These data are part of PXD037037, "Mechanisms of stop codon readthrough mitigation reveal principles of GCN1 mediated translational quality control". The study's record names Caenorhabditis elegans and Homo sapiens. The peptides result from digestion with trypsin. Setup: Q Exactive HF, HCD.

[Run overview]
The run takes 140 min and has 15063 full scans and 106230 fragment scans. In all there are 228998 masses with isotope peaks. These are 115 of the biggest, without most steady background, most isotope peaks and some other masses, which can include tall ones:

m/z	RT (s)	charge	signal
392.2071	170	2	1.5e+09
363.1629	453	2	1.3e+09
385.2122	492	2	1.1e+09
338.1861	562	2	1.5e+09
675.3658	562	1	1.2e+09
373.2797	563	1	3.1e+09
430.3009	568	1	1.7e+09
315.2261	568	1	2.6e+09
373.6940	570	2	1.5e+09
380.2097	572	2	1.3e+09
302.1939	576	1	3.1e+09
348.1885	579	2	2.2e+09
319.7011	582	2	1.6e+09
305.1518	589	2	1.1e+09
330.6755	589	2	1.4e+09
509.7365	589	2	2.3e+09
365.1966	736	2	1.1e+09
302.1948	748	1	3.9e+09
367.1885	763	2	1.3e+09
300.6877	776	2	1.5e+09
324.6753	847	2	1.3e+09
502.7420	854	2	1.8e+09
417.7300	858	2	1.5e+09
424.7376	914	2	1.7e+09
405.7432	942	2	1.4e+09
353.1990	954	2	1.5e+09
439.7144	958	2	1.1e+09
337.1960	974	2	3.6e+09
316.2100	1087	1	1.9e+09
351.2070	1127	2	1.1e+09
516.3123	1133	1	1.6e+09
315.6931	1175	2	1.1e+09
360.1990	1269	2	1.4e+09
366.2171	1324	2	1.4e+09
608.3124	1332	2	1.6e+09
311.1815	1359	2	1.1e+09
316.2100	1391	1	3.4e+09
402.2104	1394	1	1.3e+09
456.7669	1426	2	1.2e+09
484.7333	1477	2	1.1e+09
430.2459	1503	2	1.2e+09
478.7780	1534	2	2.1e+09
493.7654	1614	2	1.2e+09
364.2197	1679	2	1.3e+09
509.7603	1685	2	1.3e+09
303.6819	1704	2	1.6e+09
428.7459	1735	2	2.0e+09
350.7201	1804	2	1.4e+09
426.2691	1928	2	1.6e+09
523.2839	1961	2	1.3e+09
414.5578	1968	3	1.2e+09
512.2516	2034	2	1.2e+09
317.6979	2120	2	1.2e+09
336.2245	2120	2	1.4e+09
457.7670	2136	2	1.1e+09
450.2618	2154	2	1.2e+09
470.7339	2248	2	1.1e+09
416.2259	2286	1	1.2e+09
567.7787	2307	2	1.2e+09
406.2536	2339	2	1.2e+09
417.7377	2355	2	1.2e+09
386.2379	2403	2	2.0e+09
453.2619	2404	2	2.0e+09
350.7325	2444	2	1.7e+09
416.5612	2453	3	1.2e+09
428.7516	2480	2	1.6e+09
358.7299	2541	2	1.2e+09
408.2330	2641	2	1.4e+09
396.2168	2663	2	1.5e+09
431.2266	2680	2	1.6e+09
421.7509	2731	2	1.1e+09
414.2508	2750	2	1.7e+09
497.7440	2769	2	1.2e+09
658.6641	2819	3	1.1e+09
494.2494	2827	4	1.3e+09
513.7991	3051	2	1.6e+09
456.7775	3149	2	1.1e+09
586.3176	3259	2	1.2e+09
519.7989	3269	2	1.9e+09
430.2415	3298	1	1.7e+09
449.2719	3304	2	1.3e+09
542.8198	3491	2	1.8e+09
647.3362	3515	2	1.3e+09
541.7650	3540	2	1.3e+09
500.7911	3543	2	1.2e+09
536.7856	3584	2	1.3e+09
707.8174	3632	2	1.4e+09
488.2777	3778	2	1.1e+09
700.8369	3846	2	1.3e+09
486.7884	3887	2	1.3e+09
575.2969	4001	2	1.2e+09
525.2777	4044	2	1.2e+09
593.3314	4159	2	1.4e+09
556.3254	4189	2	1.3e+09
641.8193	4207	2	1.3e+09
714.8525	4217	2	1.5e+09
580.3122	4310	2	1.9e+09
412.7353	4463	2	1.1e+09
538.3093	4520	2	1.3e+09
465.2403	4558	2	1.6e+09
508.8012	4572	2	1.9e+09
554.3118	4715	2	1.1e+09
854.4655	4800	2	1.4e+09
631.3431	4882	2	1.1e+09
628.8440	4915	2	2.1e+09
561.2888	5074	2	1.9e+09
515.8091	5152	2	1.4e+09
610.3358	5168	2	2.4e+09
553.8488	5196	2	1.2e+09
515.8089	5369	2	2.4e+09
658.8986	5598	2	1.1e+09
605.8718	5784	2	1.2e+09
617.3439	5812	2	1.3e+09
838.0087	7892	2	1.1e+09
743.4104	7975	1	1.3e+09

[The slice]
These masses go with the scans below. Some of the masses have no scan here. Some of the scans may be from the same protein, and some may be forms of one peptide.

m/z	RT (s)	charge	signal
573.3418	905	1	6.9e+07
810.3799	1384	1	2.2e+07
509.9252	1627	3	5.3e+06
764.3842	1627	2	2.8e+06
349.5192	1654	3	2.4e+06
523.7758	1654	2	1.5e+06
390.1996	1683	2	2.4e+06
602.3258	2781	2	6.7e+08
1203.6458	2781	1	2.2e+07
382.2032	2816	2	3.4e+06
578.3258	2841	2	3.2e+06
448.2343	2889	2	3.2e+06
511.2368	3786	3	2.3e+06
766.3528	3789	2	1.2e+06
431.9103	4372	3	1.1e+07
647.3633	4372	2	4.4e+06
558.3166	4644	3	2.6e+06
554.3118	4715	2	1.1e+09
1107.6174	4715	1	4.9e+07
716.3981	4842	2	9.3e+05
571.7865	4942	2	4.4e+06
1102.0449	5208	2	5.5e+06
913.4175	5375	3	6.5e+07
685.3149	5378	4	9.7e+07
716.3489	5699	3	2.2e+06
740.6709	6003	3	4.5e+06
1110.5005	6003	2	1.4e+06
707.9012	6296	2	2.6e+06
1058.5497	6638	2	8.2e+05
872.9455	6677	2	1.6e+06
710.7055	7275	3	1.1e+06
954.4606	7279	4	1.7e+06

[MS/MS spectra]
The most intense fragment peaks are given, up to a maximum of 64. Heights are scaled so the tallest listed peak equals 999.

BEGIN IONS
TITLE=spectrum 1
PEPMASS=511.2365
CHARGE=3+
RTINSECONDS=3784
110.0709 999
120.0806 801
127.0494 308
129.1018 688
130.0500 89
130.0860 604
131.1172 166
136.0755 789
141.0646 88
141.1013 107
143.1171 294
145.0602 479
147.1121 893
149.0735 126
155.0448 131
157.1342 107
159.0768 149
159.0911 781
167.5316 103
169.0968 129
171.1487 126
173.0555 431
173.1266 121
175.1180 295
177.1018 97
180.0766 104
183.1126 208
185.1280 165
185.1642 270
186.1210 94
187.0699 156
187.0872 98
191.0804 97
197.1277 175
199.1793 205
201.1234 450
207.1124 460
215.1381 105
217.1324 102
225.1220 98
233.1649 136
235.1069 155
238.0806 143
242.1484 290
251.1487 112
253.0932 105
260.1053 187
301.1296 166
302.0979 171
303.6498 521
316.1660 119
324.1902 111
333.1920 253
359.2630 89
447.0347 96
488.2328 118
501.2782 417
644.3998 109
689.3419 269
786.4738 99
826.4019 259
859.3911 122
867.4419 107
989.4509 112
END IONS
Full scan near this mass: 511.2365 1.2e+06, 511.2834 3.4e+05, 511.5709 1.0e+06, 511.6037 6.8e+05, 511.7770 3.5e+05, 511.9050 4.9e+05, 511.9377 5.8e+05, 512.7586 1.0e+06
Possible sequences: {"DGELQYHGMPAWK": 0.99}
Source protein: Protein angel homolog 1 (ANGEL1, Q9UNK9, Homo sapiens)
Peak assignments: 147.11 = y(1) | 333.19 = y(2) | 501.28 = y(4) | 689.34 = y(6) | 826.40 = y(7) | 173.06 = b(2) | 302.10 = b(3) | 129.10 = y(1)-H2O | 130.09 = y(1)-NH3 | 316.17 = y(2)-NH3 | 155.04 = b(2)-H2O | 145.06 = a(2) | 141.10 = int PA-CO | 159.08 = int GE-CO | 169.10 = int PA | 187.07 = int GE | 242.15 = int LQ | 301.13 = int YH | 110.07 = immonium H | 136.08 = immonium Y | 159.09 = immonium W

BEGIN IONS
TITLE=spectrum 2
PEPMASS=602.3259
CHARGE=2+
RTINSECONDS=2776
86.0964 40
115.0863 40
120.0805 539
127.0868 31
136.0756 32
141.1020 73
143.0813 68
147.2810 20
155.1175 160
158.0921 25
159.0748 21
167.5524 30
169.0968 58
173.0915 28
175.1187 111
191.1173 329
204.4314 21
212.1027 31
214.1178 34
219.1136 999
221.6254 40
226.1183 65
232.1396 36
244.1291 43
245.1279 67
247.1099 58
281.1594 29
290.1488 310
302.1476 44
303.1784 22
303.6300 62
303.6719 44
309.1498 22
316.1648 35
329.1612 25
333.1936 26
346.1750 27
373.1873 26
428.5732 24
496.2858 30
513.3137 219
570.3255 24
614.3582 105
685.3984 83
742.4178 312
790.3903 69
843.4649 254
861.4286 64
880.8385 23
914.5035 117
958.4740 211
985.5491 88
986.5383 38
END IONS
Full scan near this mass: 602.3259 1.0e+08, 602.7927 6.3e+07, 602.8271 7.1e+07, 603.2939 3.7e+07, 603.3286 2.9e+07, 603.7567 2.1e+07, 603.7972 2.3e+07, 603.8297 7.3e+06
Possible sequences: {"FAAATGATPIAGR": 0.99}
Source protein: Small ribosomal subunit protein uS2 (RPSA, P08865, Homo sapiens) (or a close relative)
Peak assignments: 175.12 = y(1) | 232.14 = y(2) | 303.18 = y(3) | 513.31 = y(5) | 614.36 = y(6) | 685.40 = y(7) | 742.42 = y(8) | 843.46 = y(9) | 914.50 = y(10) | 985.55 = y(11) | 219.11 = b(2) | 290.15 = b(3) | 158.09 = y(1)-NH3 | 496.29 = y(5)-NH3 | 191.12 = a(2) | 115.09 = int AA-CO | 143.08 = int AA | 159.07 = int TG | 173.09 = int AT | 214.12 = int AAA | 226.12 = int AAT-H2O | 244.13 = int AAT | 86.10 = immonium L/I | 120.08 = immonium F

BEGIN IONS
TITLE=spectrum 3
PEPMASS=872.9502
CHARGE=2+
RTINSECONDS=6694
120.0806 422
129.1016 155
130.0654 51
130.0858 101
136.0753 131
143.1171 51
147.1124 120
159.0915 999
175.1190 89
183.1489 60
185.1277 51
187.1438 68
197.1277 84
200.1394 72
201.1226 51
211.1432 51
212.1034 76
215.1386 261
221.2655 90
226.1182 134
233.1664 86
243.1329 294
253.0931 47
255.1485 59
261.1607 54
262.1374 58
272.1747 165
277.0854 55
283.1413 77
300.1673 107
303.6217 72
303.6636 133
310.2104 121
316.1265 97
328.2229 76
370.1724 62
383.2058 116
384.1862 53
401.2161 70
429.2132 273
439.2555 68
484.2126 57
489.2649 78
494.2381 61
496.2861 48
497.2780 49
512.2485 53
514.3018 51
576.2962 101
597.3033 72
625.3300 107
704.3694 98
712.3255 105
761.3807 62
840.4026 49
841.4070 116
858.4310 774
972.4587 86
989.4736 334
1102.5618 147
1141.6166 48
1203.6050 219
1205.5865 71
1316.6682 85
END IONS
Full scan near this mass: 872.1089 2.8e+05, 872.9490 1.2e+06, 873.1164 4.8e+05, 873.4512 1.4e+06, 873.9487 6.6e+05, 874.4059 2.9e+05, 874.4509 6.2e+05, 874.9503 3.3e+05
Possible sequences: {"LEWLTLMPNASNLDK": 0.99}
Source protein: Extended synaptotagmin-2 (ESYT2, A0FGR8, Homo sapiens)
Peak assignments: 147.11 = y(1) | 262.14 = y(2) | 489.26 = y(4) | 576.30 = y(5) | 761.38 = y(7) | 858.43 = y(8) | 989.47 = y(9) | 1102.56 = y(10) | 1203.61 = y(11) | 1316.67 = y(12) | 243.13 = b(2) | 429.21 = b(3) | 129.10 = y(1)-H2O | 130.09 = y(1)-NH3 | 841.41 = y(8)-NH3 | 972.46 = y(9)-NH3 | 625.33 = b(5)-H2O | 215.14 = a(2) | 401.22 = a(3) | 212.10 = int PN | 283.14 = int PNA | 310.21 = int LTL-H2O | 316.13 = int EW | 328.22 = int LTL | 370.17 = int PNAS | 484.21 = int PNASN | 514.30 = int WLTL | 159.09 = immonium W

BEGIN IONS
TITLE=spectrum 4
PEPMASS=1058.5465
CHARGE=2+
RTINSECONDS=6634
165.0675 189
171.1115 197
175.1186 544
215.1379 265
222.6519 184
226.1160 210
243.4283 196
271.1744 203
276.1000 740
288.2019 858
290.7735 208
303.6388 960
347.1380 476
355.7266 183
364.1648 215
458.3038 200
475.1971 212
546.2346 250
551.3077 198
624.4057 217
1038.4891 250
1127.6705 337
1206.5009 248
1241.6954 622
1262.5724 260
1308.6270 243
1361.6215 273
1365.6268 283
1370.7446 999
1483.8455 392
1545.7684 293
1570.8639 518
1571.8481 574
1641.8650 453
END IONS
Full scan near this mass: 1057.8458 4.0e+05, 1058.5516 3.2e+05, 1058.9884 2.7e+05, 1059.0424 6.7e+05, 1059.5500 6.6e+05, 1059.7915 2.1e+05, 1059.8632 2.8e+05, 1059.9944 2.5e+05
Possible sequences: {"M[Oxidation]QAQASIEGGPQLSMLGLLR": 0.99}
Source protein: Mitochondrial adenyl nucleotide antiporter SLC25A23 (SLC25A23, Q9BV35, Homo sapiens)
Peak assignments: 175.12 = y(1) | 288.20 = y(2) | 458.30 = y(4) | 1127.67 = y(10) | 1241.70 = y(12) | 1370.74 = y(13) | 1483.85 = y(14) | 1570.86 = y(15) | 276.10 = b(2) | 347.14 = b(3) | 475.20 = b(4) | 546.23 = b(5) | 271.17 = y(2)-NH3 | 171.11 = int LG

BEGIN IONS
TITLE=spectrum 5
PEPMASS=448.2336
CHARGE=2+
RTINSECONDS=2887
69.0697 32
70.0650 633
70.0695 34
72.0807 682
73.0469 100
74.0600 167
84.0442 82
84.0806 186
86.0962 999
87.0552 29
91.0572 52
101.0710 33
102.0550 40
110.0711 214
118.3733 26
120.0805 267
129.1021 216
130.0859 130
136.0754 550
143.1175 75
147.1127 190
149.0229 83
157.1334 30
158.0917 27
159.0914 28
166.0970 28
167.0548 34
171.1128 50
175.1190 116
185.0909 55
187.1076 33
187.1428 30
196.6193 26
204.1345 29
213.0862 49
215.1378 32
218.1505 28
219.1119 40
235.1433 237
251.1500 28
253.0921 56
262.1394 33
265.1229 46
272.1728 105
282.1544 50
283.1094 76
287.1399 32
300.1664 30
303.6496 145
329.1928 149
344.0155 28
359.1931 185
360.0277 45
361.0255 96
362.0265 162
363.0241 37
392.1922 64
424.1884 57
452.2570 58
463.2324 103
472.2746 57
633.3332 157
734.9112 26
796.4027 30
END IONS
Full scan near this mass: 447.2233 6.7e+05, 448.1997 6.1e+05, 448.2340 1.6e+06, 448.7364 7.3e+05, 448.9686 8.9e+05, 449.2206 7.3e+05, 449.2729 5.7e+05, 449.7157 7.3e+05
Possible sequences: {"M[Oxidation]YLLPDK": 0.95}
Source protein: Extended synaptotagmin-2 (ESYT2, A0FGR8, Homo sapiens)
Peak assignments: 147.11 = y(1) | 262.14 = y(2) | 359.19 = y(3) | 472.27 = y(4) | 424.19 = b(3) | 129.10 = y(1)-H2O | 130.09 = y(1)-NH3 | 283.11 = a(2) | 70.07 = immonium P | 84.08 = immonium K-NH3 | 86.10 = immonium L/I | 136.08 = immonium Y

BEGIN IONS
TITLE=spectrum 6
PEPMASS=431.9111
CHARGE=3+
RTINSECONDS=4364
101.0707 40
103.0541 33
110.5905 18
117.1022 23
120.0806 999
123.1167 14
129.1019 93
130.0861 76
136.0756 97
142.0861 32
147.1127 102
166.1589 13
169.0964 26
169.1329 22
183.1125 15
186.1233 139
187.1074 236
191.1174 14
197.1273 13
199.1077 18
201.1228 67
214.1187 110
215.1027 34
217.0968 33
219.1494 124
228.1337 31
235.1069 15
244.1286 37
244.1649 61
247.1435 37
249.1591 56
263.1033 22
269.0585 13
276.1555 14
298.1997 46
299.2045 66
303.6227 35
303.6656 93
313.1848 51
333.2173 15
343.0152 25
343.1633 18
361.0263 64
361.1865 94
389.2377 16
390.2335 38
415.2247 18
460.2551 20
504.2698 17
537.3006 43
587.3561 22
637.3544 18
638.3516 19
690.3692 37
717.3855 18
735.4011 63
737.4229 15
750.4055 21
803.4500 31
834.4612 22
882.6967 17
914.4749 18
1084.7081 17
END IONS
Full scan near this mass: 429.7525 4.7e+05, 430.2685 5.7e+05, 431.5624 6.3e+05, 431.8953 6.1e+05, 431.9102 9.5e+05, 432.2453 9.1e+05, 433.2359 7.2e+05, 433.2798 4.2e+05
Possible sequences: {"FVNVVPTFGK[Carboxymethyl]K": 0.75}
Source protein: Ubiquitin-like FUBI-ribosomal protein eS30 fusion protein (FAU, P62861, Homo sapiens), if the peptide is right
Peak assignments: 147.11 = y(1) | 390.23 = y(3) | 537.30 = y(4) | 638.35 = y(5) | 735.40 = y(6) | 247.14 = b(2) | 361.19 = b(3) | 460.26 = b(4) | 129.10 = y(1)-H2O | 130.09 = y(1)-NH3 | 187.11 = y(3)-NH3^2 | 717.39 = y(6)-H2O | 219.15 = a(2) | 169.13 = int VP-CO | 186.12 = int VN-CO | 197.13 = int VP | 199.11 = int PT | 214.12 = int VN | 244.13 = int GK[Carboxymethyl] | 313.18 = int VNV | 120.08 = immonium F

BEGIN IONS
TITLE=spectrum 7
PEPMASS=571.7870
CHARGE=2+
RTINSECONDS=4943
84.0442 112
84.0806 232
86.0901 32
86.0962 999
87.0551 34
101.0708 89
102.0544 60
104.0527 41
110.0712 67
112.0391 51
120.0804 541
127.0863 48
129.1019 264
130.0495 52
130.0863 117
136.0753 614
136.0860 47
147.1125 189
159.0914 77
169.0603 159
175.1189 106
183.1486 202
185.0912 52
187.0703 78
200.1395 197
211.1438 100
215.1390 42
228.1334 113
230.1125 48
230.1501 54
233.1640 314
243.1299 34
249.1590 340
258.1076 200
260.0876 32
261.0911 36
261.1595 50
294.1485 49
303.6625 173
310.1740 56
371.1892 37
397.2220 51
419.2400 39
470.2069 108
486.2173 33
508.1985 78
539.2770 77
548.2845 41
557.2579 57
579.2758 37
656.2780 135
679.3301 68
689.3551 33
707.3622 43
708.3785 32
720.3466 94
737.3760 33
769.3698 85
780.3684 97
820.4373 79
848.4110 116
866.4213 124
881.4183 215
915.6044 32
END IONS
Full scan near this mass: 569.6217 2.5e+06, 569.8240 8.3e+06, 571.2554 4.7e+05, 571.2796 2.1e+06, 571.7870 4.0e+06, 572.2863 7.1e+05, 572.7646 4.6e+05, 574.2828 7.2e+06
Possible sequences: {"YLPLWC[Carbamidomethyl]YK": 0.99}
Source protein: Protein ABHD13 (ABHD13, Q7L211, Homo sapiens)
Peak assignments: 147.11 = y(1) | 310.17 = y(2) | 470.21 = y(3) | 656.28 = y(4) | 769.37 = y(5) | 866.42 = y(6) | 129.10 = y(1)-H2O | 130.09 = y(1)-NH3 | 249.16 = a(2) | 397.22 = int PLW | 84.08 = immonium K-NH3 | 86.10 = immonium L/I | 136.08 = immonium Y | 159.09 = immonium W

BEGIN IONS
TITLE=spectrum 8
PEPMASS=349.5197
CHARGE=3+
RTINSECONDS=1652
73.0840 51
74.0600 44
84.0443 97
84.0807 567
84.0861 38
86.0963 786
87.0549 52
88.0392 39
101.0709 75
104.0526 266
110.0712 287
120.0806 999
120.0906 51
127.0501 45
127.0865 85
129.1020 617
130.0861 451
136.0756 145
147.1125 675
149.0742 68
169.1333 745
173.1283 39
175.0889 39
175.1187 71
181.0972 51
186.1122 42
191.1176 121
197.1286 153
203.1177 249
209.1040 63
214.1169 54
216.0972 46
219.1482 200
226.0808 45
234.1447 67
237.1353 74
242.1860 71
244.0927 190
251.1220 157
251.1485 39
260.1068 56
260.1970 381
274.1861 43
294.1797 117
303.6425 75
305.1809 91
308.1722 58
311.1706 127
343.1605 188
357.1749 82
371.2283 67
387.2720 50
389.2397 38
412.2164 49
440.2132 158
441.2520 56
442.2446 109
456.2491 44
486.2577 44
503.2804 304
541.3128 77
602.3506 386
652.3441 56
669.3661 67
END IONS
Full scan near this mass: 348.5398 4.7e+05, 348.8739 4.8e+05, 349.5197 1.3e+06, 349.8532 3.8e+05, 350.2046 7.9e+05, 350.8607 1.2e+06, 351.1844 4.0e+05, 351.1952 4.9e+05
Possible sequences: {"VFMQVHASK": 0.99}
Source protein: Mitochondrial adenyl nucleotide antiporter SLC25A23 (SLC25A23, Q9BV35, Homo sapiens)
Peak assignments: 147.11 = y(1) | 74.06 = y(1)^2 | 234.14 = y(2) | 305.18 = y(3) | 442.24 = y(4) | 541.31 = y(5) | 669.37 = y(6) | 129.10 = y(1)-H2O | 130.09 = y(1)-NH3 | 652.34 = y(6)-NH3 | 219.15 = a(2) | 308.17 = int VHA | 84.04 = immonium Q-NH3 | 84.08 = immonium K-NH3 | 101.07 = immonium Q | 104.05 = immonium M | 110.07 = immonium H | 120.08 = immonium F

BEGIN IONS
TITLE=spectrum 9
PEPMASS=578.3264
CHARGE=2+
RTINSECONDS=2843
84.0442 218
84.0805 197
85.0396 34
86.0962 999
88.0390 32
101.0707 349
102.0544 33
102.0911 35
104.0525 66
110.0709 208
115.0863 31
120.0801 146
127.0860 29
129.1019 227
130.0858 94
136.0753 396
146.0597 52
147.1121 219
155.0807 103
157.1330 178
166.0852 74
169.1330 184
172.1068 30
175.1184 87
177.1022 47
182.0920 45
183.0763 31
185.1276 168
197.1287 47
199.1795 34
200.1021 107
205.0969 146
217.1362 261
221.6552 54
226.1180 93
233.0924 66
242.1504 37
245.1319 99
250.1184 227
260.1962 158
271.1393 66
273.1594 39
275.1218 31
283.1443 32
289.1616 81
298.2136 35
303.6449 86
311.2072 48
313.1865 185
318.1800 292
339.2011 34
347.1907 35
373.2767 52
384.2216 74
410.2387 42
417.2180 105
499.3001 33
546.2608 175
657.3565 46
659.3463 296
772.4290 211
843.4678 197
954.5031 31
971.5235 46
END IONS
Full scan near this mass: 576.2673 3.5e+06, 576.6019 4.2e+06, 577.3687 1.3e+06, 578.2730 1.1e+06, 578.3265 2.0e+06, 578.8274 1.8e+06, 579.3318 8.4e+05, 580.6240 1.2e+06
Possible sequences: {"LAQALLEQGGR": 0.99}
Source protein: Ankyrin repeat and LEM domain-containing protein 2 (ANKLE2, Q86XL3, Homo sapiens)
Peak assignments: 175.12 = y(1) | 289.16 = y(3) | 417.22 = y(4) | 546.26 = y(5) | 659.35 = y(6) | 772.43 = y(7) | 843.47 = y(8) | 971.52 = y(9) | 185.13 = b(2) | 313.19 = b(3) | 384.22 = b(4) | 954.50 = y(9)-NH3 | 157.13 = a(2) | 271.14 = int AQA | 298.21 = int ALL | 84.04 = immonium E-H2O | 86.10 = immonium L/I | 101.07 = immonium Q | 102.05 = immonium E

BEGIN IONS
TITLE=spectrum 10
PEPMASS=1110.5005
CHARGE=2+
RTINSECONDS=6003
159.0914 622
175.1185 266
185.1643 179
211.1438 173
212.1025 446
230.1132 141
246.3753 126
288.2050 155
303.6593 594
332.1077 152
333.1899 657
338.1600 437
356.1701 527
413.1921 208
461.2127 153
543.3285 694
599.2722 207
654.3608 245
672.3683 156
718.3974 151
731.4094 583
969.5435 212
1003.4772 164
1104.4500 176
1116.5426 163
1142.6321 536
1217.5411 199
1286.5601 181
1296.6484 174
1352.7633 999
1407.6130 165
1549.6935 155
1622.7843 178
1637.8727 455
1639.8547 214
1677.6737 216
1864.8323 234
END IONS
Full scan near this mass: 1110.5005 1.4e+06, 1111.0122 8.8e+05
Possible sequences: {"AFHGWNEFDISEDEPLWK": 0.90}
Source protein: Calcium-transporting ATPase type 2C member 1 (ATP2C1, P98194, Homo sapiens)
Peak assignments: 333.19 = y(2) | 543.33 = y(4) | 672.37 = y(5) | 1003.48 = y(8) | 1116.54 = y(9) | 1864.83 = y(15) | 356.17 = b(3) | 413.19 = b(4) | 599.27 = b(5) | 1104.45 = b(9) | 1217.54 = b(10) | 1677.67 = b(14) | 654.36 = y(5)-H2O | 338.16 = b(3)-H2O | 1286.56 = b(11)-H2O | 211.14 = int PL | 332.11 = int SED | 159.09 = immonium W

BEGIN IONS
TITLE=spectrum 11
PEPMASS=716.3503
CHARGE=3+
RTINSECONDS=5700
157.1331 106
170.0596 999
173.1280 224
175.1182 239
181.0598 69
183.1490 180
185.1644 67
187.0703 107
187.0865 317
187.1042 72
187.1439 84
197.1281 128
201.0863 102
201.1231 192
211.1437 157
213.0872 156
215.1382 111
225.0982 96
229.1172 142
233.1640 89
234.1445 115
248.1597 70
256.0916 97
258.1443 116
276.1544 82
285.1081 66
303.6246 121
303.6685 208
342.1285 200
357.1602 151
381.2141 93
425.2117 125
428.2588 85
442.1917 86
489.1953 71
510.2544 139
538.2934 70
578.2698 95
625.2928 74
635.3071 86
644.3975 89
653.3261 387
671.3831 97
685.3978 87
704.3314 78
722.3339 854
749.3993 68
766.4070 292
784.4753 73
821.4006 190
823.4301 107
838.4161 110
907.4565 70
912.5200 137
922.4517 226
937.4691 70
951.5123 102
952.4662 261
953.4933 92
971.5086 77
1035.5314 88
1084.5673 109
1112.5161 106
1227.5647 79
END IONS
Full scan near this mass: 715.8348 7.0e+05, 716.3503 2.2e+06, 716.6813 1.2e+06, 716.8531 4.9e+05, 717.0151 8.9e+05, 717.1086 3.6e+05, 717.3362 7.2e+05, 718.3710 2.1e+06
Possible sequences: {"HSTVLDIGEC[Carbamidomethyl]LTVPDEFSK": 0.99}
Source protein: Mitochondrial adenyl nucleotide antiporter SLC25A23 (SLC25A23, Q9BV35, Homo sapiens)
Peak assignments: 234.14 = y(2) | 381.21 = y(3) | 510.25 = y(4) | 722.33 = y(6) | 821.40 = y(7) | 922.45 = y(8) | 1035.53 = y(9) | 225.10 = b(2) | 425.21 = b(4) | 538.29 = b(5) | 653.33 = b(6) | 766.41 = b(7) | 823.43 = b(8) | 952.47 = b(9) | 1112.52 = b(10) | 704.33 = y(6)-H2O | 635.31 = b(6)-H2O | 342.13 = int PDE | 489.20 = int PDEF

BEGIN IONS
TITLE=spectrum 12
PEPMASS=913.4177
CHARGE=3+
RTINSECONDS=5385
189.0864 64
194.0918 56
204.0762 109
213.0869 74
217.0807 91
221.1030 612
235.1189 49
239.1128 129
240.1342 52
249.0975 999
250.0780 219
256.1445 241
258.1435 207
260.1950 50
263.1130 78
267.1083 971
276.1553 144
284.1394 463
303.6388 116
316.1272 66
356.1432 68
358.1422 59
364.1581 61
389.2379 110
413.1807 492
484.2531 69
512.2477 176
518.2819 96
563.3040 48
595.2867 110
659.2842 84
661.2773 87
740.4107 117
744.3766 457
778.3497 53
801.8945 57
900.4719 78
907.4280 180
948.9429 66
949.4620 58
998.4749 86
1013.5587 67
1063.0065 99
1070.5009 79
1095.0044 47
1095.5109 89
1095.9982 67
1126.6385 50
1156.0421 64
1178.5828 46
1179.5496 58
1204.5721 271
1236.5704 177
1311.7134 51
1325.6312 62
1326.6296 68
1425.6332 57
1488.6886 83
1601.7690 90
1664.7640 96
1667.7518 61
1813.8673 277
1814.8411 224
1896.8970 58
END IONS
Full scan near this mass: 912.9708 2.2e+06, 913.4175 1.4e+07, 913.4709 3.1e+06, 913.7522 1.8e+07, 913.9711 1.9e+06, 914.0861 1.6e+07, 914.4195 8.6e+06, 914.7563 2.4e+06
Possible sequences: {"EHPWEVM[Oxidation]PDLYFYRDPEEIEK": 0.99}
Source protein: Small ribosomal subunit protein uS2 (RPSA, P08865, Homo sapiens) (or a close relative)
Peak assignments: 276.16 = y(2) | 389.24 = y(3) | 518.28 = y(4) | 744.38 = y(6) | 1178.58 = y(9) | 1325.63 = y(10) | 1488.69 = y(11) | 1601.77 = y(12) | 1813.87 = y(14) | 907.43 = y(14)^2 | 1095.00 = y(17)^2 | 1236.57 = y(19)^2 | 267.11 = b(2) | 364.16 = b(3) | 778.35 = b(6) | 258.14 = y(2)-H2O | 998.47 = y(8)-NH3 | 1896.90 = y(15)-CH4SO | 1063.01 = y(17)-CH4SO^2 | 1179.55 = y(18)-NH3^2 | 1204.57 = y(19)-CH4SO^2 | 249.10 = b(2)-H2O | 661.28 = b(5)-H2O | 239.11 = a(2) | 213.09 = int PD | 235.12 = int HP | 256.14 = int PW-CO | 284.14 = int PW | 316.13 = int WE | 356.14 = int PEE | 413.18 = int PWE | 512.25 = int PWEV | 659.28 = int PWEVM[Oxidation] | 1095.51 = y(17)^2 iso1 | 1326.63 = y(10) iso1

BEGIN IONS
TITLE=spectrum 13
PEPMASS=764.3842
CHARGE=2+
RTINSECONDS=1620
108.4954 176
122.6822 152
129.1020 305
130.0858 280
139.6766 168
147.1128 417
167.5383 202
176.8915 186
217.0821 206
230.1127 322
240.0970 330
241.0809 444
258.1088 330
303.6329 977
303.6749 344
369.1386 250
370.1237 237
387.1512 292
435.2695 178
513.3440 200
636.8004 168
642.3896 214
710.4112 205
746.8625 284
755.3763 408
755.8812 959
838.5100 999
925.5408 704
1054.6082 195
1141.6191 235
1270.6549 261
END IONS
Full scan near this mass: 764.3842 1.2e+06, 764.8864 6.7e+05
Possible sequences: {"QEESESPVERPLK": 0.99}
Source protein: SRSF protein kinase 1 (SRPK1, Q96SB4, Homo sapiens)
Peak assignments: 147.11 = y(1) | 513.34 = y(4) | 642.39 = y(5) | 838.51 = y(7) | 925.54 = y(8) | 1054.61 = y(9) | 1141.62 = y(10) | 1270.65 = y(11) | 258.11 = b(2) | 387.15 = b(3) | 129.10 = y(1)-H2O | 130.09 = y(1)-NH3 | 240.10 = b(2)-H2O | 241.08 = b(2)-NH3 | 369.14 = b(3)-H2O | 370.12 = b(3)-NH3 | 230.11 = a(2) | 755.38 = prec-H2O^2 | 755.88 = prec-NH3^2 | 217.08 = int ES

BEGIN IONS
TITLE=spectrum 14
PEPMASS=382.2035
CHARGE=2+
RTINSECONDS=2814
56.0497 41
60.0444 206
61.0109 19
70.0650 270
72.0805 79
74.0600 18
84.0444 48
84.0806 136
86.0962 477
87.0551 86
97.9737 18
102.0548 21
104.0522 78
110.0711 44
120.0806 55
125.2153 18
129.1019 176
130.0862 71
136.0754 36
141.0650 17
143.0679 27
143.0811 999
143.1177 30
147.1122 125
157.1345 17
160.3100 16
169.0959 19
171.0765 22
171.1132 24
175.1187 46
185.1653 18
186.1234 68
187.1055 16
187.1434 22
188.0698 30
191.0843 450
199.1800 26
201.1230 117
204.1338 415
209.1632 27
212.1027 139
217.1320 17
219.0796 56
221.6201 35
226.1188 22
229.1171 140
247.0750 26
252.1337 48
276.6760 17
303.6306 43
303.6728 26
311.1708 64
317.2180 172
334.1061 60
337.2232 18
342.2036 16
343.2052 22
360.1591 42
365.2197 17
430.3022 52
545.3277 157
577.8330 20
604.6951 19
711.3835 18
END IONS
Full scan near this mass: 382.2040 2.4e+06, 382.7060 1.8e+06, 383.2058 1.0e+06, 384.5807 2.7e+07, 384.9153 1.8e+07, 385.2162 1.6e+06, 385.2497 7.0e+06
Possible sequences: {"SMDLLGK": 0.99}
Source protein: Calcium-transporting ATPase type 2C member 1 (ATP2C1, P98194, Homo sapiens)
Peak assignments: 147.11 = y(1) | 204.13 = y(2) | 317.22 = y(3) | 430.30 = y(4) | 545.33 = y(5) | 219.08 = b(2) | 334.11 = b(3) | 129.10 = y(1)-H2O | 130.09 = y(1)-NH3 | 186.12 = y(2)-H2O | 187.11 = y(2)-NH3 | 60.04 = a(1) | 191.08 = a(2) | 143.12 = int LG-CO | 171.11 = int LG | 201.12 = int DL-CO | 229.12 = int DL | 247.08 = int MD | 342.20 = int DLL | 360.16 = int MDL | 84.08 = immonium K-NH3 | 86.10 = immonium L/I | 104.05 = immonium M

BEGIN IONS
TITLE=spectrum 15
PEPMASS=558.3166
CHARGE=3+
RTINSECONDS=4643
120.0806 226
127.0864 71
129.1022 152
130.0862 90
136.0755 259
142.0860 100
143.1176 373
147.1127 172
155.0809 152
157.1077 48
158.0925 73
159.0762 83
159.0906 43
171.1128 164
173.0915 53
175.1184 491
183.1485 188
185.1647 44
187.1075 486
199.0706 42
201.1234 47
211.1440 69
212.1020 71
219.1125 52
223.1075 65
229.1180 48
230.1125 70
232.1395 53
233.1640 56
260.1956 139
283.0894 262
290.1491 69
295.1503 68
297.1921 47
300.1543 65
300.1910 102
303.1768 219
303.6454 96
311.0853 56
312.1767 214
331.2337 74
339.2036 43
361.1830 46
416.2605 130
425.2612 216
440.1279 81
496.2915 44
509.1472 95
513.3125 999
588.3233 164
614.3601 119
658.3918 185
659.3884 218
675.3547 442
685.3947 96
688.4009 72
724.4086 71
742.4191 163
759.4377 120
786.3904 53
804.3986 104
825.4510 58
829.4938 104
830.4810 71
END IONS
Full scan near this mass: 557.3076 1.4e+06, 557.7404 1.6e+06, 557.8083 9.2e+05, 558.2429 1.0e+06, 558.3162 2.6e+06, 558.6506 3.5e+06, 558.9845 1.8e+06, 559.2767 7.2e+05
Against scan 2, this peptide measures about 469.29 Da heavier. Recurring here: scan 2's y(1), y(2), y(3), y(5), y(6), y(7) and y(8). Shifted by that mass: scan 2's b(2) to 688.40 (b(6) here), b(3) to 759.44 (b(7) here).
Possible sequences: {"AVLK[Carboxymethyl]FAAATGATPIAGR": 0.70}
Source protein: Small ribosomal subunit protein uS2 (RPSA, P08865, Homo sapiens) (or a close relative), if the peptide is right
Peak assignments: 175.12 = y(1) | 232.14 = y(2) | 303.18 = y(3) | 416.26 = y(4) | 513.31 = y(5) | 614.36 = y(6) | 685.39 = y(7) | 742.42 = y(8) | 171.11 = b(2) | 688.40 = b(6) | 759.44 = b(7) | 830.48 = b(8) | 157.11 = y(1)-H2O | 158.09 = y(1)-NH3 | 496.29 = y(5)-NH3 | 724.41 = y(8)-H2O | 825.45 = y(9)-H2O | 143.12 = a(2) | 212.10 = int ATG-H2O | 230.11 = int ATG | 290.15 = int FAA | 339.20 = int PIAG | 361.18 = int FAAA | 120.08 = immonium F

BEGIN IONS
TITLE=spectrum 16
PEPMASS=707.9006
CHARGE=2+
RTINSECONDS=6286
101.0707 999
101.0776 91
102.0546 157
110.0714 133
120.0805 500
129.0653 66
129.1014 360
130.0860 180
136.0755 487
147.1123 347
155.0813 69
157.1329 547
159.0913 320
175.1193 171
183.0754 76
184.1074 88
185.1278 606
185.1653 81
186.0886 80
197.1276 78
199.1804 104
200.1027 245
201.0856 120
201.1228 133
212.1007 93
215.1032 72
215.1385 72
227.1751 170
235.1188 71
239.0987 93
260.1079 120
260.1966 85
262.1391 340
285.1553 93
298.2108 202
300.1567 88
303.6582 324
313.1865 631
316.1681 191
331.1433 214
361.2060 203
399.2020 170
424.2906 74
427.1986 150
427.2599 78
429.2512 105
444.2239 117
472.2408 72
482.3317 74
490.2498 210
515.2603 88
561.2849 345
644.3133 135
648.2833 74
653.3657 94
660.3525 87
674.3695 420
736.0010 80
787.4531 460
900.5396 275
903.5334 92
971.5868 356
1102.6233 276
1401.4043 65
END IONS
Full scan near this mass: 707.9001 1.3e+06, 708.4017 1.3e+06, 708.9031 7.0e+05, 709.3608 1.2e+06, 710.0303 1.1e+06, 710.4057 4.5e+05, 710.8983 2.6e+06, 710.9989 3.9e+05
Possible sequences: {"LAQMAILLAEVDK": 0.99}
Source protein: Protein angel homolog 1 (ANGEL1, Q9UNK9, Homo sapiens)
Peak assignments: 147.11 = y(1) | 262.14 = y(2) | 361.21 = y(3) | 490.25 = y(4) | 561.28 = y(5) | 674.37 = y(6) | 787.45 = y(7) | 900.54 = y(8) | 1102.62 = y(10) | 185.13 = b(2) | 313.19 = b(3) | 444.22 = b(4) | 515.26 = b(5) | 129.10 = y(1)-H2O | 130.09 = y(1)-NH3 | 472.24 = y(4)-H2O | 427.20 = b(4)-NH3 | 157.13 = a(2) | 183.08 = int AE-H2O | 199.18 = int IL-CO | 200.10 = int AQ | 201.09 = int AE | 215.10 = int VD | 227.18 = int IL | 260.11 = int QM | 298.21 = int AIL | 300.16 = int AEV | 316.17 = int MAI | 331.14 = int AQM | 429.25 = int MAIL | 101.07 = immonium Q | 102.05 = immonium E

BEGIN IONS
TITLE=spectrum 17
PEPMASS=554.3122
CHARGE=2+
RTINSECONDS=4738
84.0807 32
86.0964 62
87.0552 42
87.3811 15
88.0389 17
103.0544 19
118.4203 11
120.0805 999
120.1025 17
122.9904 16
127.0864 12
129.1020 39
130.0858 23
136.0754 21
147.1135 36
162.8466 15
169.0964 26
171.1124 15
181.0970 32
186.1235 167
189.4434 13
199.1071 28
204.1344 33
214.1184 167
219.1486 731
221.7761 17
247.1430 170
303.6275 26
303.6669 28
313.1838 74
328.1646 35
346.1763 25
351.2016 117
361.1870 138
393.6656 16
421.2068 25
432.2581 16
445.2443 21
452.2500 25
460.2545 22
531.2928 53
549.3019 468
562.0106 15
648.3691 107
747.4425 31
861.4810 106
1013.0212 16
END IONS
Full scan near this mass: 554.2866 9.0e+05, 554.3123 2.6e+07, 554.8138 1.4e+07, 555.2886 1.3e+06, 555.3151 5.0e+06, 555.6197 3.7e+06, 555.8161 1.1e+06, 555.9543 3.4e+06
Possible sequences: {"FVNVVPTFGK": 0.99}
Source protein: Ubiquitin-like FUBI-ribosomal protein eS30 fusion protein (FAU, P62861, Homo sapiens)
Peak assignments: 147.11 = y(1) | 204.13 = y(2) | 351.20 = y(3) | 452.25 = y(4) | 549.30 = y(5) | 648.37 = y(6) | 747.44 = y(7) | 861.48 = y(8) | 247.14 = b(2) | 361.19 = b(3) | 460.25 = b(4) | 129.10 = y(1)-H2O | 130.09 = y(1)-NH3 | 186.12 = y(2)-H2O | 531.29 = y(5)-H2O | 219.15 = a(2) | 432.26 = a(4) | 171.11 = int PT-CO | 181.10 = int PT-H2O | 199.11 = int PT | 214.12 = int VN | 313.18 = int VNV | 328.16 = int PTF-H2O | 346.18 = int PTF | 445.24 = int VPTF | 84.08 = immonium K-NH3 | 87.06 = immonium N | 120.08 = immonium F

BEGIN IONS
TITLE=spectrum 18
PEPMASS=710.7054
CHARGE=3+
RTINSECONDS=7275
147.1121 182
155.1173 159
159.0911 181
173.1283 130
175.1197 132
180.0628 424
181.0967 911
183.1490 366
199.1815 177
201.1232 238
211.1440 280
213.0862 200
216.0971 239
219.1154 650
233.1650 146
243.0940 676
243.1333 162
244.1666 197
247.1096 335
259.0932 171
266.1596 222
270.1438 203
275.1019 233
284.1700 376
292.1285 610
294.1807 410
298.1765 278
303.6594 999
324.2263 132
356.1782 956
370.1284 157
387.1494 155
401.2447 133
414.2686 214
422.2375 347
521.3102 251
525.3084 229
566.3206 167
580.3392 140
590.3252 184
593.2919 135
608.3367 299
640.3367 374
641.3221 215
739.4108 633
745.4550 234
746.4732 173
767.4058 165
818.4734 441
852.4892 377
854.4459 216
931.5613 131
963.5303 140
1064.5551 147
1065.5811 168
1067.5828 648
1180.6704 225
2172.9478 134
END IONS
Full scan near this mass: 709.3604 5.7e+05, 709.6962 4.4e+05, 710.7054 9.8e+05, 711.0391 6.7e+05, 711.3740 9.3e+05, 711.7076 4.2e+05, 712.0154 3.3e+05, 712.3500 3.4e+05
Possible sequences: {"YQEELSSLLSQIVDLQHK": 0.99}
Source protein: Trafficking kinesin-binding protein 2 (TRAK2, O60296, Homo sapiens)
Peak assignments: 147.11 = y(1) | 284.17 = y(2) | 525.31 = y(4) | 640.34 = y(5) | 739.41 = y(6) | 852.49 = y(7) | 1067.58 = y(9) | 1180.67 = y(10) | 292.13 = b(2) | 266.16 = y(2)-H2O | 963.53 = y(8)-NH3 | 275.10 = b(2)-NH3 | 387.15 = int QEE

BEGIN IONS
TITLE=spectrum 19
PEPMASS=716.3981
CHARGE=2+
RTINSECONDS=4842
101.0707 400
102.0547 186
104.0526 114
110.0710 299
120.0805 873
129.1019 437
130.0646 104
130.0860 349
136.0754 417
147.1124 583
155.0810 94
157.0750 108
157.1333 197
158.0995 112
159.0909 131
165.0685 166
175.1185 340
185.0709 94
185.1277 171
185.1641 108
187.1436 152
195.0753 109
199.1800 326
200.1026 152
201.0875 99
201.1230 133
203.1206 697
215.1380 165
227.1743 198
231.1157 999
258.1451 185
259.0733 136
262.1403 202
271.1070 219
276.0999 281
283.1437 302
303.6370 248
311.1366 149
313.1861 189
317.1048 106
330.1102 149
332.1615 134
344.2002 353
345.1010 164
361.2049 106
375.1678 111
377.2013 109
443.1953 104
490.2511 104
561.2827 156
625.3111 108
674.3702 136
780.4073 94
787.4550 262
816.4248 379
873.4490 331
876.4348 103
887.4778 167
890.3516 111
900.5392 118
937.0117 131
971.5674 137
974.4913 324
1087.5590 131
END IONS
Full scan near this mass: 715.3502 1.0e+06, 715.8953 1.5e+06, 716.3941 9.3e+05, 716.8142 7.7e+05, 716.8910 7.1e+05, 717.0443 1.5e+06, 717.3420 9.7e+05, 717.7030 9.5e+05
Possible sequences: {"LAQM[Oxidation]AILLAEVDK as its M+1 isotope": 0.99}
Source protein: Protein angel homolog 1 (ANGEL1, Q9UNK9, Homo sapiens)
Peak assignments: 147.11 = y(1) | 262.14 = y(2) | 361.20 = y(3) | 490.25 = y(4) | 561.28 = y(5) | 674.37 = y(6) | 787.46 = y(7) | 900.54 = y(8) | 971.57 = y(9) | 185.13 = b(2) | 313.19 = b(3) | 129.10 = y(1)-H2O | 130.09 = y(1)-NH3 | 443.20 = b(4)-NH3 | 157.13 = a(2) | 332.16 = int M[Oxidation]AI | 101.07 = immonium Q | 102.05 = immonium E | 104.05 = immonium M

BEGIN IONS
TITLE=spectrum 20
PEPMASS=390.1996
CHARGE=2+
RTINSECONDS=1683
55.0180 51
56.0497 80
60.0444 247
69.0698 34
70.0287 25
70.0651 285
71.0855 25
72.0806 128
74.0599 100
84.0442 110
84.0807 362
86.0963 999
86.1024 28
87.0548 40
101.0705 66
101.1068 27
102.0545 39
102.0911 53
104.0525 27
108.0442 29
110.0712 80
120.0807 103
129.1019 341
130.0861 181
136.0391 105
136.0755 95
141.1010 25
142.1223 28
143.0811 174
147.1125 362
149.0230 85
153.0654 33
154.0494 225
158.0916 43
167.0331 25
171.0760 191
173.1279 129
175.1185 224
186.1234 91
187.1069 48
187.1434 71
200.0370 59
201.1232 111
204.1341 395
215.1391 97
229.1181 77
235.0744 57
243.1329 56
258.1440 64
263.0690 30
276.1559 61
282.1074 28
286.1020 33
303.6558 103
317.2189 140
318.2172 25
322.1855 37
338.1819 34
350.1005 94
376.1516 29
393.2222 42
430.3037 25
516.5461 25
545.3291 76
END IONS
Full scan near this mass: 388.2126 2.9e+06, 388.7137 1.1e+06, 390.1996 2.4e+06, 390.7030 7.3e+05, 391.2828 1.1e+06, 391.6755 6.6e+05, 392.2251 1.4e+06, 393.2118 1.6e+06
Relative to scan 14, the neutral mass is about 15.99 Da heavier. The peaks in common include scan 14's y(1), y(2), y(3), y(4) and y(5). Moved by the same mass: that scan's b(2) to 235.07, b(3) to 350.10.
Possible sequences: {"SM[Oxidation]DLLGK": 0.99}
Source protein: Calcium-transporting ATPase type 2C member 1 (ATP2C1, P98194, Homo sapiens)
Peak assignments: 147.11 = y(1) | 204.13 = y(2) | 317.22 = y(3) | 430.30 = y(4) | 545.33 = y(5) | 235.07 = b(2) | 350.10 = b(3) | 129.10 = y(1)-H2O | 130.09 = y(1)-NH3 | 186.12 = y(2)-H2O | 187.11 = y(2)-NH3 | 171.08 = b(2)-CH4SO | 286.10 = b(3)-CH4SO | 60.04 = a(1) | 376.15 = int M[Oxidation]DL | 84.08 = immonium K-NH3 | 86.10 = immonium L/I | 101.11 = immonium K | 104.05 = immonium M

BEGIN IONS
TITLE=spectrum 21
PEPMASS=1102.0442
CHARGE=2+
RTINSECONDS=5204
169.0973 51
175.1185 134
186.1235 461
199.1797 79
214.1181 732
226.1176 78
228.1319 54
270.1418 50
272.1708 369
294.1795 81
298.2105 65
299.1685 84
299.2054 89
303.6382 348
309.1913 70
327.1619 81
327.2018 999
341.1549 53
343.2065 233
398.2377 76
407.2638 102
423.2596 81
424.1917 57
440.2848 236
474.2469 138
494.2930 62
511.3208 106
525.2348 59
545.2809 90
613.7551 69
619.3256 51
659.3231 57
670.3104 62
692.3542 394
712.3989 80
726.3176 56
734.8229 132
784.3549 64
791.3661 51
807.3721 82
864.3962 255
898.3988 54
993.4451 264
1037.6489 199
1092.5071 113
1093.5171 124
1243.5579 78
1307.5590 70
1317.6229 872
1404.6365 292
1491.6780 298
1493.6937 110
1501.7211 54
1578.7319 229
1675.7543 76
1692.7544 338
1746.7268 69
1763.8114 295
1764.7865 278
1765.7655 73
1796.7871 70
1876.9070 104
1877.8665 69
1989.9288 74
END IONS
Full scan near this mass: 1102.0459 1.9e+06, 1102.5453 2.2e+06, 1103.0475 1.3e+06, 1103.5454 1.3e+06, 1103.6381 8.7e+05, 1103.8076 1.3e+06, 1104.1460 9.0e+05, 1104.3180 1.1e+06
Possible sequences: {"NVLLANSSSPQVEGDFAMAPR": 0.99}
Source protein: Protein angel homolog 1 (ANGEL1, Q9UNK9, Homo sapiens)
Peak assignments: 175.12 = y(1) | 272.17 = y(2) | 343.21 = y(3) | 474.25 = y(4) | 545.28 = y(5) | 692.35 = y(6) | 807.37 = y(7) | 864.40 = y(8) | 993.45 = y(9) | 1092.51 = y(10) | 1317.62 = y(12) | 659.32 = y(12)^2 | 1404.64 = y(13) | 1491.68 = y(14) | 1578.73 = y(15) | 1692.75 = y(16) | 1763.81 = y(17) | 1876.91 = y(18) | 214.12 = b(2) | 327.20 = b(3) | 440.28 = b(4) | 511.32 = b(5) | 712.40 = b(7) | 1675.75 = y(16)-NH3 | 309.19 = b(3)-H2O | 423.26 = b(4)-NH3 | 494.29 = b(5)-NH3 | 1493.69 = b(15)-H2O | 186.12 = a(2) | 299.21 = a(3) | 1093.52 = prec-NH3^2 | 169.10 = int AP | 226.12 = int PQ | 228.13 = int QV | 298.21 = int LLA | 299.17 = int LAN

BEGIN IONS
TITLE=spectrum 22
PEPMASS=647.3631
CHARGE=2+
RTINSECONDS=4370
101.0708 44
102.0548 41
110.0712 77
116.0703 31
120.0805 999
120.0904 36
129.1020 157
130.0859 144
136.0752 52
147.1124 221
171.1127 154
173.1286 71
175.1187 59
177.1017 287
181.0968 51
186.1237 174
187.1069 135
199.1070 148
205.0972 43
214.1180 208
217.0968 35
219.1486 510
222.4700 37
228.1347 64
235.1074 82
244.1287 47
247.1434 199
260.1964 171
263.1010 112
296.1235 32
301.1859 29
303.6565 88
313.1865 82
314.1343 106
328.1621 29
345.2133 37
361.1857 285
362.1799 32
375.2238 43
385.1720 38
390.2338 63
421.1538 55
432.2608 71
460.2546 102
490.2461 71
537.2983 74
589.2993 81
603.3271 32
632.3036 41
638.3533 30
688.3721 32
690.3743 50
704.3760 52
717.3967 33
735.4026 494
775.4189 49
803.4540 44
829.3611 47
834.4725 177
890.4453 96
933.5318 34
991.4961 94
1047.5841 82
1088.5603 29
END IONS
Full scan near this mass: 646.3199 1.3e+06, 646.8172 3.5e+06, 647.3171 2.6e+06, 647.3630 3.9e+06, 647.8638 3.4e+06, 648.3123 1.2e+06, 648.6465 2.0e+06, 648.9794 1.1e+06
Relative to scan 17, this peptide measures about 186.10 Da heavier. Recurring here: that scan's b(2), b(3), b(4) and y(1). Moved by the same mass: that scan's y(2) to 390.23 (y(3) here), y(3) to 537.30 (y(4) here), y(4) to 638.35 (y(5) here), y(5) to 735.40 (y(6) here), y(6) to 834.47 (y(7) here).
Possible sequences: {"FVNVVPTFGK[Carboxymethyl]K": 0.75}
Source protein: Ubiquitin-like FUBI-ribosomal protein eS30 fusion protein (FAU, P62861, Homo sapiens), if the peptide is right
Peak assignments: 147.11 = y(1) | 390.23 = y(3) | 537.30 = y(4) | 638.35 = y(5) | 735.40 = y(6) | 834.47 = y(7) | 933.53 = y(8) | 1047.58 = y(9) | 247.14 = b(2) | 361.19 = b(3) | 460.25 = b(4) | 129.10 = y(1)-H2O | 130.09 = y(1)-NH3 | 717.40 = y(6)-H2O | 219.15 = a(2) | 432.26 = a(4) | 171.11 = int PT-CO | 177.10 = int FG-CO | 181.10 = int PT-H2O | 186.12 = int VN-CO | 199.11 = int PT | 205.10 = int FG | 214.12 = int VN | 244.13 = int GK[Carboxymethyl] | 313.19 = int VNV | 589.30 = int PTFGK[Carboxymethyl] | 120.08 = immonium F

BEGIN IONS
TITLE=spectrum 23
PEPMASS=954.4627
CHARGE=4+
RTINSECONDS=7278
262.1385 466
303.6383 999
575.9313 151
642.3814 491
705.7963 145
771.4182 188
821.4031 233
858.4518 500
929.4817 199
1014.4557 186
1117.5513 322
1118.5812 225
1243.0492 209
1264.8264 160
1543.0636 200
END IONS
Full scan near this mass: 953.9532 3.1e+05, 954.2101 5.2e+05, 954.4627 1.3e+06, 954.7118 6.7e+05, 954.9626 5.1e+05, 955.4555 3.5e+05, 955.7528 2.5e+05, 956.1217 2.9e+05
Possible sequences: {"GPEQEEC[Carbamidomethyl]EGLLQQWREEGLSQVLSTASEGPLIDK as its M+2 isotope": 0.55}
Source protein: Protein angel homolog 1 (ANGEL1, Q9UNK9, Homo sapiens), if the peptide is right
Peak assignments: 262.14 = y(2) | 642.38 = y(6) | 771.42 = y(7) | 858.45 = y(8) | 929.48 = y(9) | 1117.55 = y(11)

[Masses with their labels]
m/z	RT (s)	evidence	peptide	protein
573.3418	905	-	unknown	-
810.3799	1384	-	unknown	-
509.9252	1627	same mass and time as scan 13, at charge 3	QEESESPVERPLK	SRPK1
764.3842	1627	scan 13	QEESESPVERPLK	SRPK1
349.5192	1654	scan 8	VFMQVHASK	SLC25A23
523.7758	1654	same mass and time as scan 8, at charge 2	VFMQVHASK	SLC25A23
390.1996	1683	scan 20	SM[Oxidation]DLLGK	ATP2C1
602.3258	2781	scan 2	FAAATGATPIAGR	RPSA (or a close relative)
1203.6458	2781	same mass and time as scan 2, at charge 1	FAAATGATPIAGR	RPSA (or a close relative)
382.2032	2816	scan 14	SMDLLGK	ATP2C1
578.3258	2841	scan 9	LAQALLEQGGR	ANKLE2
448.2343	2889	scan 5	M[Oxidation]YLLPDK	ESYT2
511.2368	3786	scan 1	DGELQYHGMPAWK	ANGEL1
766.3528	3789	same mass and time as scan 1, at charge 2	DGELQYHGMPAWK	ANGEL1
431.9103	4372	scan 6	FVNVVPTFGK[Carboxymethyl]K (uncertain)	FAU, if the peptide is right
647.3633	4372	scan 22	FVNVVPTFGK[Carboxymethyl]K (uncertain)	FAU, if the peptide is right
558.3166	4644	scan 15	AVLK[Carboxymethyl]FAAATGATPIAGR (uncertain)	RPSA (or a close relative), if the peptide is right
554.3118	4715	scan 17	FVNVVPTFGK	FAU
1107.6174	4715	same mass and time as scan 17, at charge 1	FVNVVPTFGK	FAU
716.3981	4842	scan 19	LAQM[Oxidation]AILLAEVDK as its M+1 isotope	ANGEL1
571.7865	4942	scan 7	YLPLWC[Carbamidomethyl]YK	ABHD13
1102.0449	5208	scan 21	NVLLANSSSPQVEGDFAMAPR	ANGEL1
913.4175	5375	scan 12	EHPWEVM[Oxidation]PDLYFYRDPEEIEK	RPSA (or a close relative)
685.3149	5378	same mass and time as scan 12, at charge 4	EHPWEVM[Oxidation]PDLYFYRDPEEIEK	RPSA (or a close relative)
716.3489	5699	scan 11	HSTVLDIGEC[Carbamidomethyl]LTVPDEFSK	SLC25A23
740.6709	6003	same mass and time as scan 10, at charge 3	AFHGWNEFDISEDEPLWK	ATP2C1
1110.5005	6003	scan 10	AFHGWNEFDISEDEPLWK	ATP2C1
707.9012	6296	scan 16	LAQMAILLAEVDK	ANGEL1
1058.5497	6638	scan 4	M[Oxidation]QAQASIEGGPQLSMLGLLR	SLC25A23
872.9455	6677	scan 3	LEWLTLMPNASNLDK	ESYT2
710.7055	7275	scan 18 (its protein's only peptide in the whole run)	YQEELSSLLSQIVDLQHK	TRAK2 (rests on one peptide)
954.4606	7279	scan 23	GPEQEEC[Carbamidomethyl]EGLLQQWREEGLSQVLSTASEGPLIDK as its M+2 isotope (uncertain)	ANGEL1, if the peptide is right

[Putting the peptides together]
- Scans 1, 16, 19 and 21: 3 peptides of Protein angel homolog 1 (ANGEL1, Q9UNK9, Homo sapiens). These scans cover residues 30-50, 404-416 and 448-460 of its 670 residues. Scan 23 may belong here too.
- Scans 2 and 12: 2 peptides of Small ribosomal subunit protein uS2 (RPSA, P08865, Homo sapiens). These scans cover residues 90-102 and 192-212 of its 295 residues. Each could also come from a close relative. Scan 15 may belong here too.
- Scans 3 and 5: 2 peptides of Extended synaptotagmin-2 (ESYT2, A0FGR8, Homo sapiens). These scans cover residues 503-517 and 827-833 of its 921 residues.
- Scans 4, 8 and 11: 3 peptides of Mitochondrial adenyl nucleotide antiporter SLC25A23 (SLC25A23, Q9BV35, Homo sapiens). These scans cover residues 159-177, 211-219 and 404-423 of its 468 residues.
- Scans 10, 14 and 20: 2 peptides of Calcium-transporting ATPase type 2C member 1 (ATP2C1, P98194, Homo sapiens). These scans cover residues 56-73 and 261-267 of its 919 residues.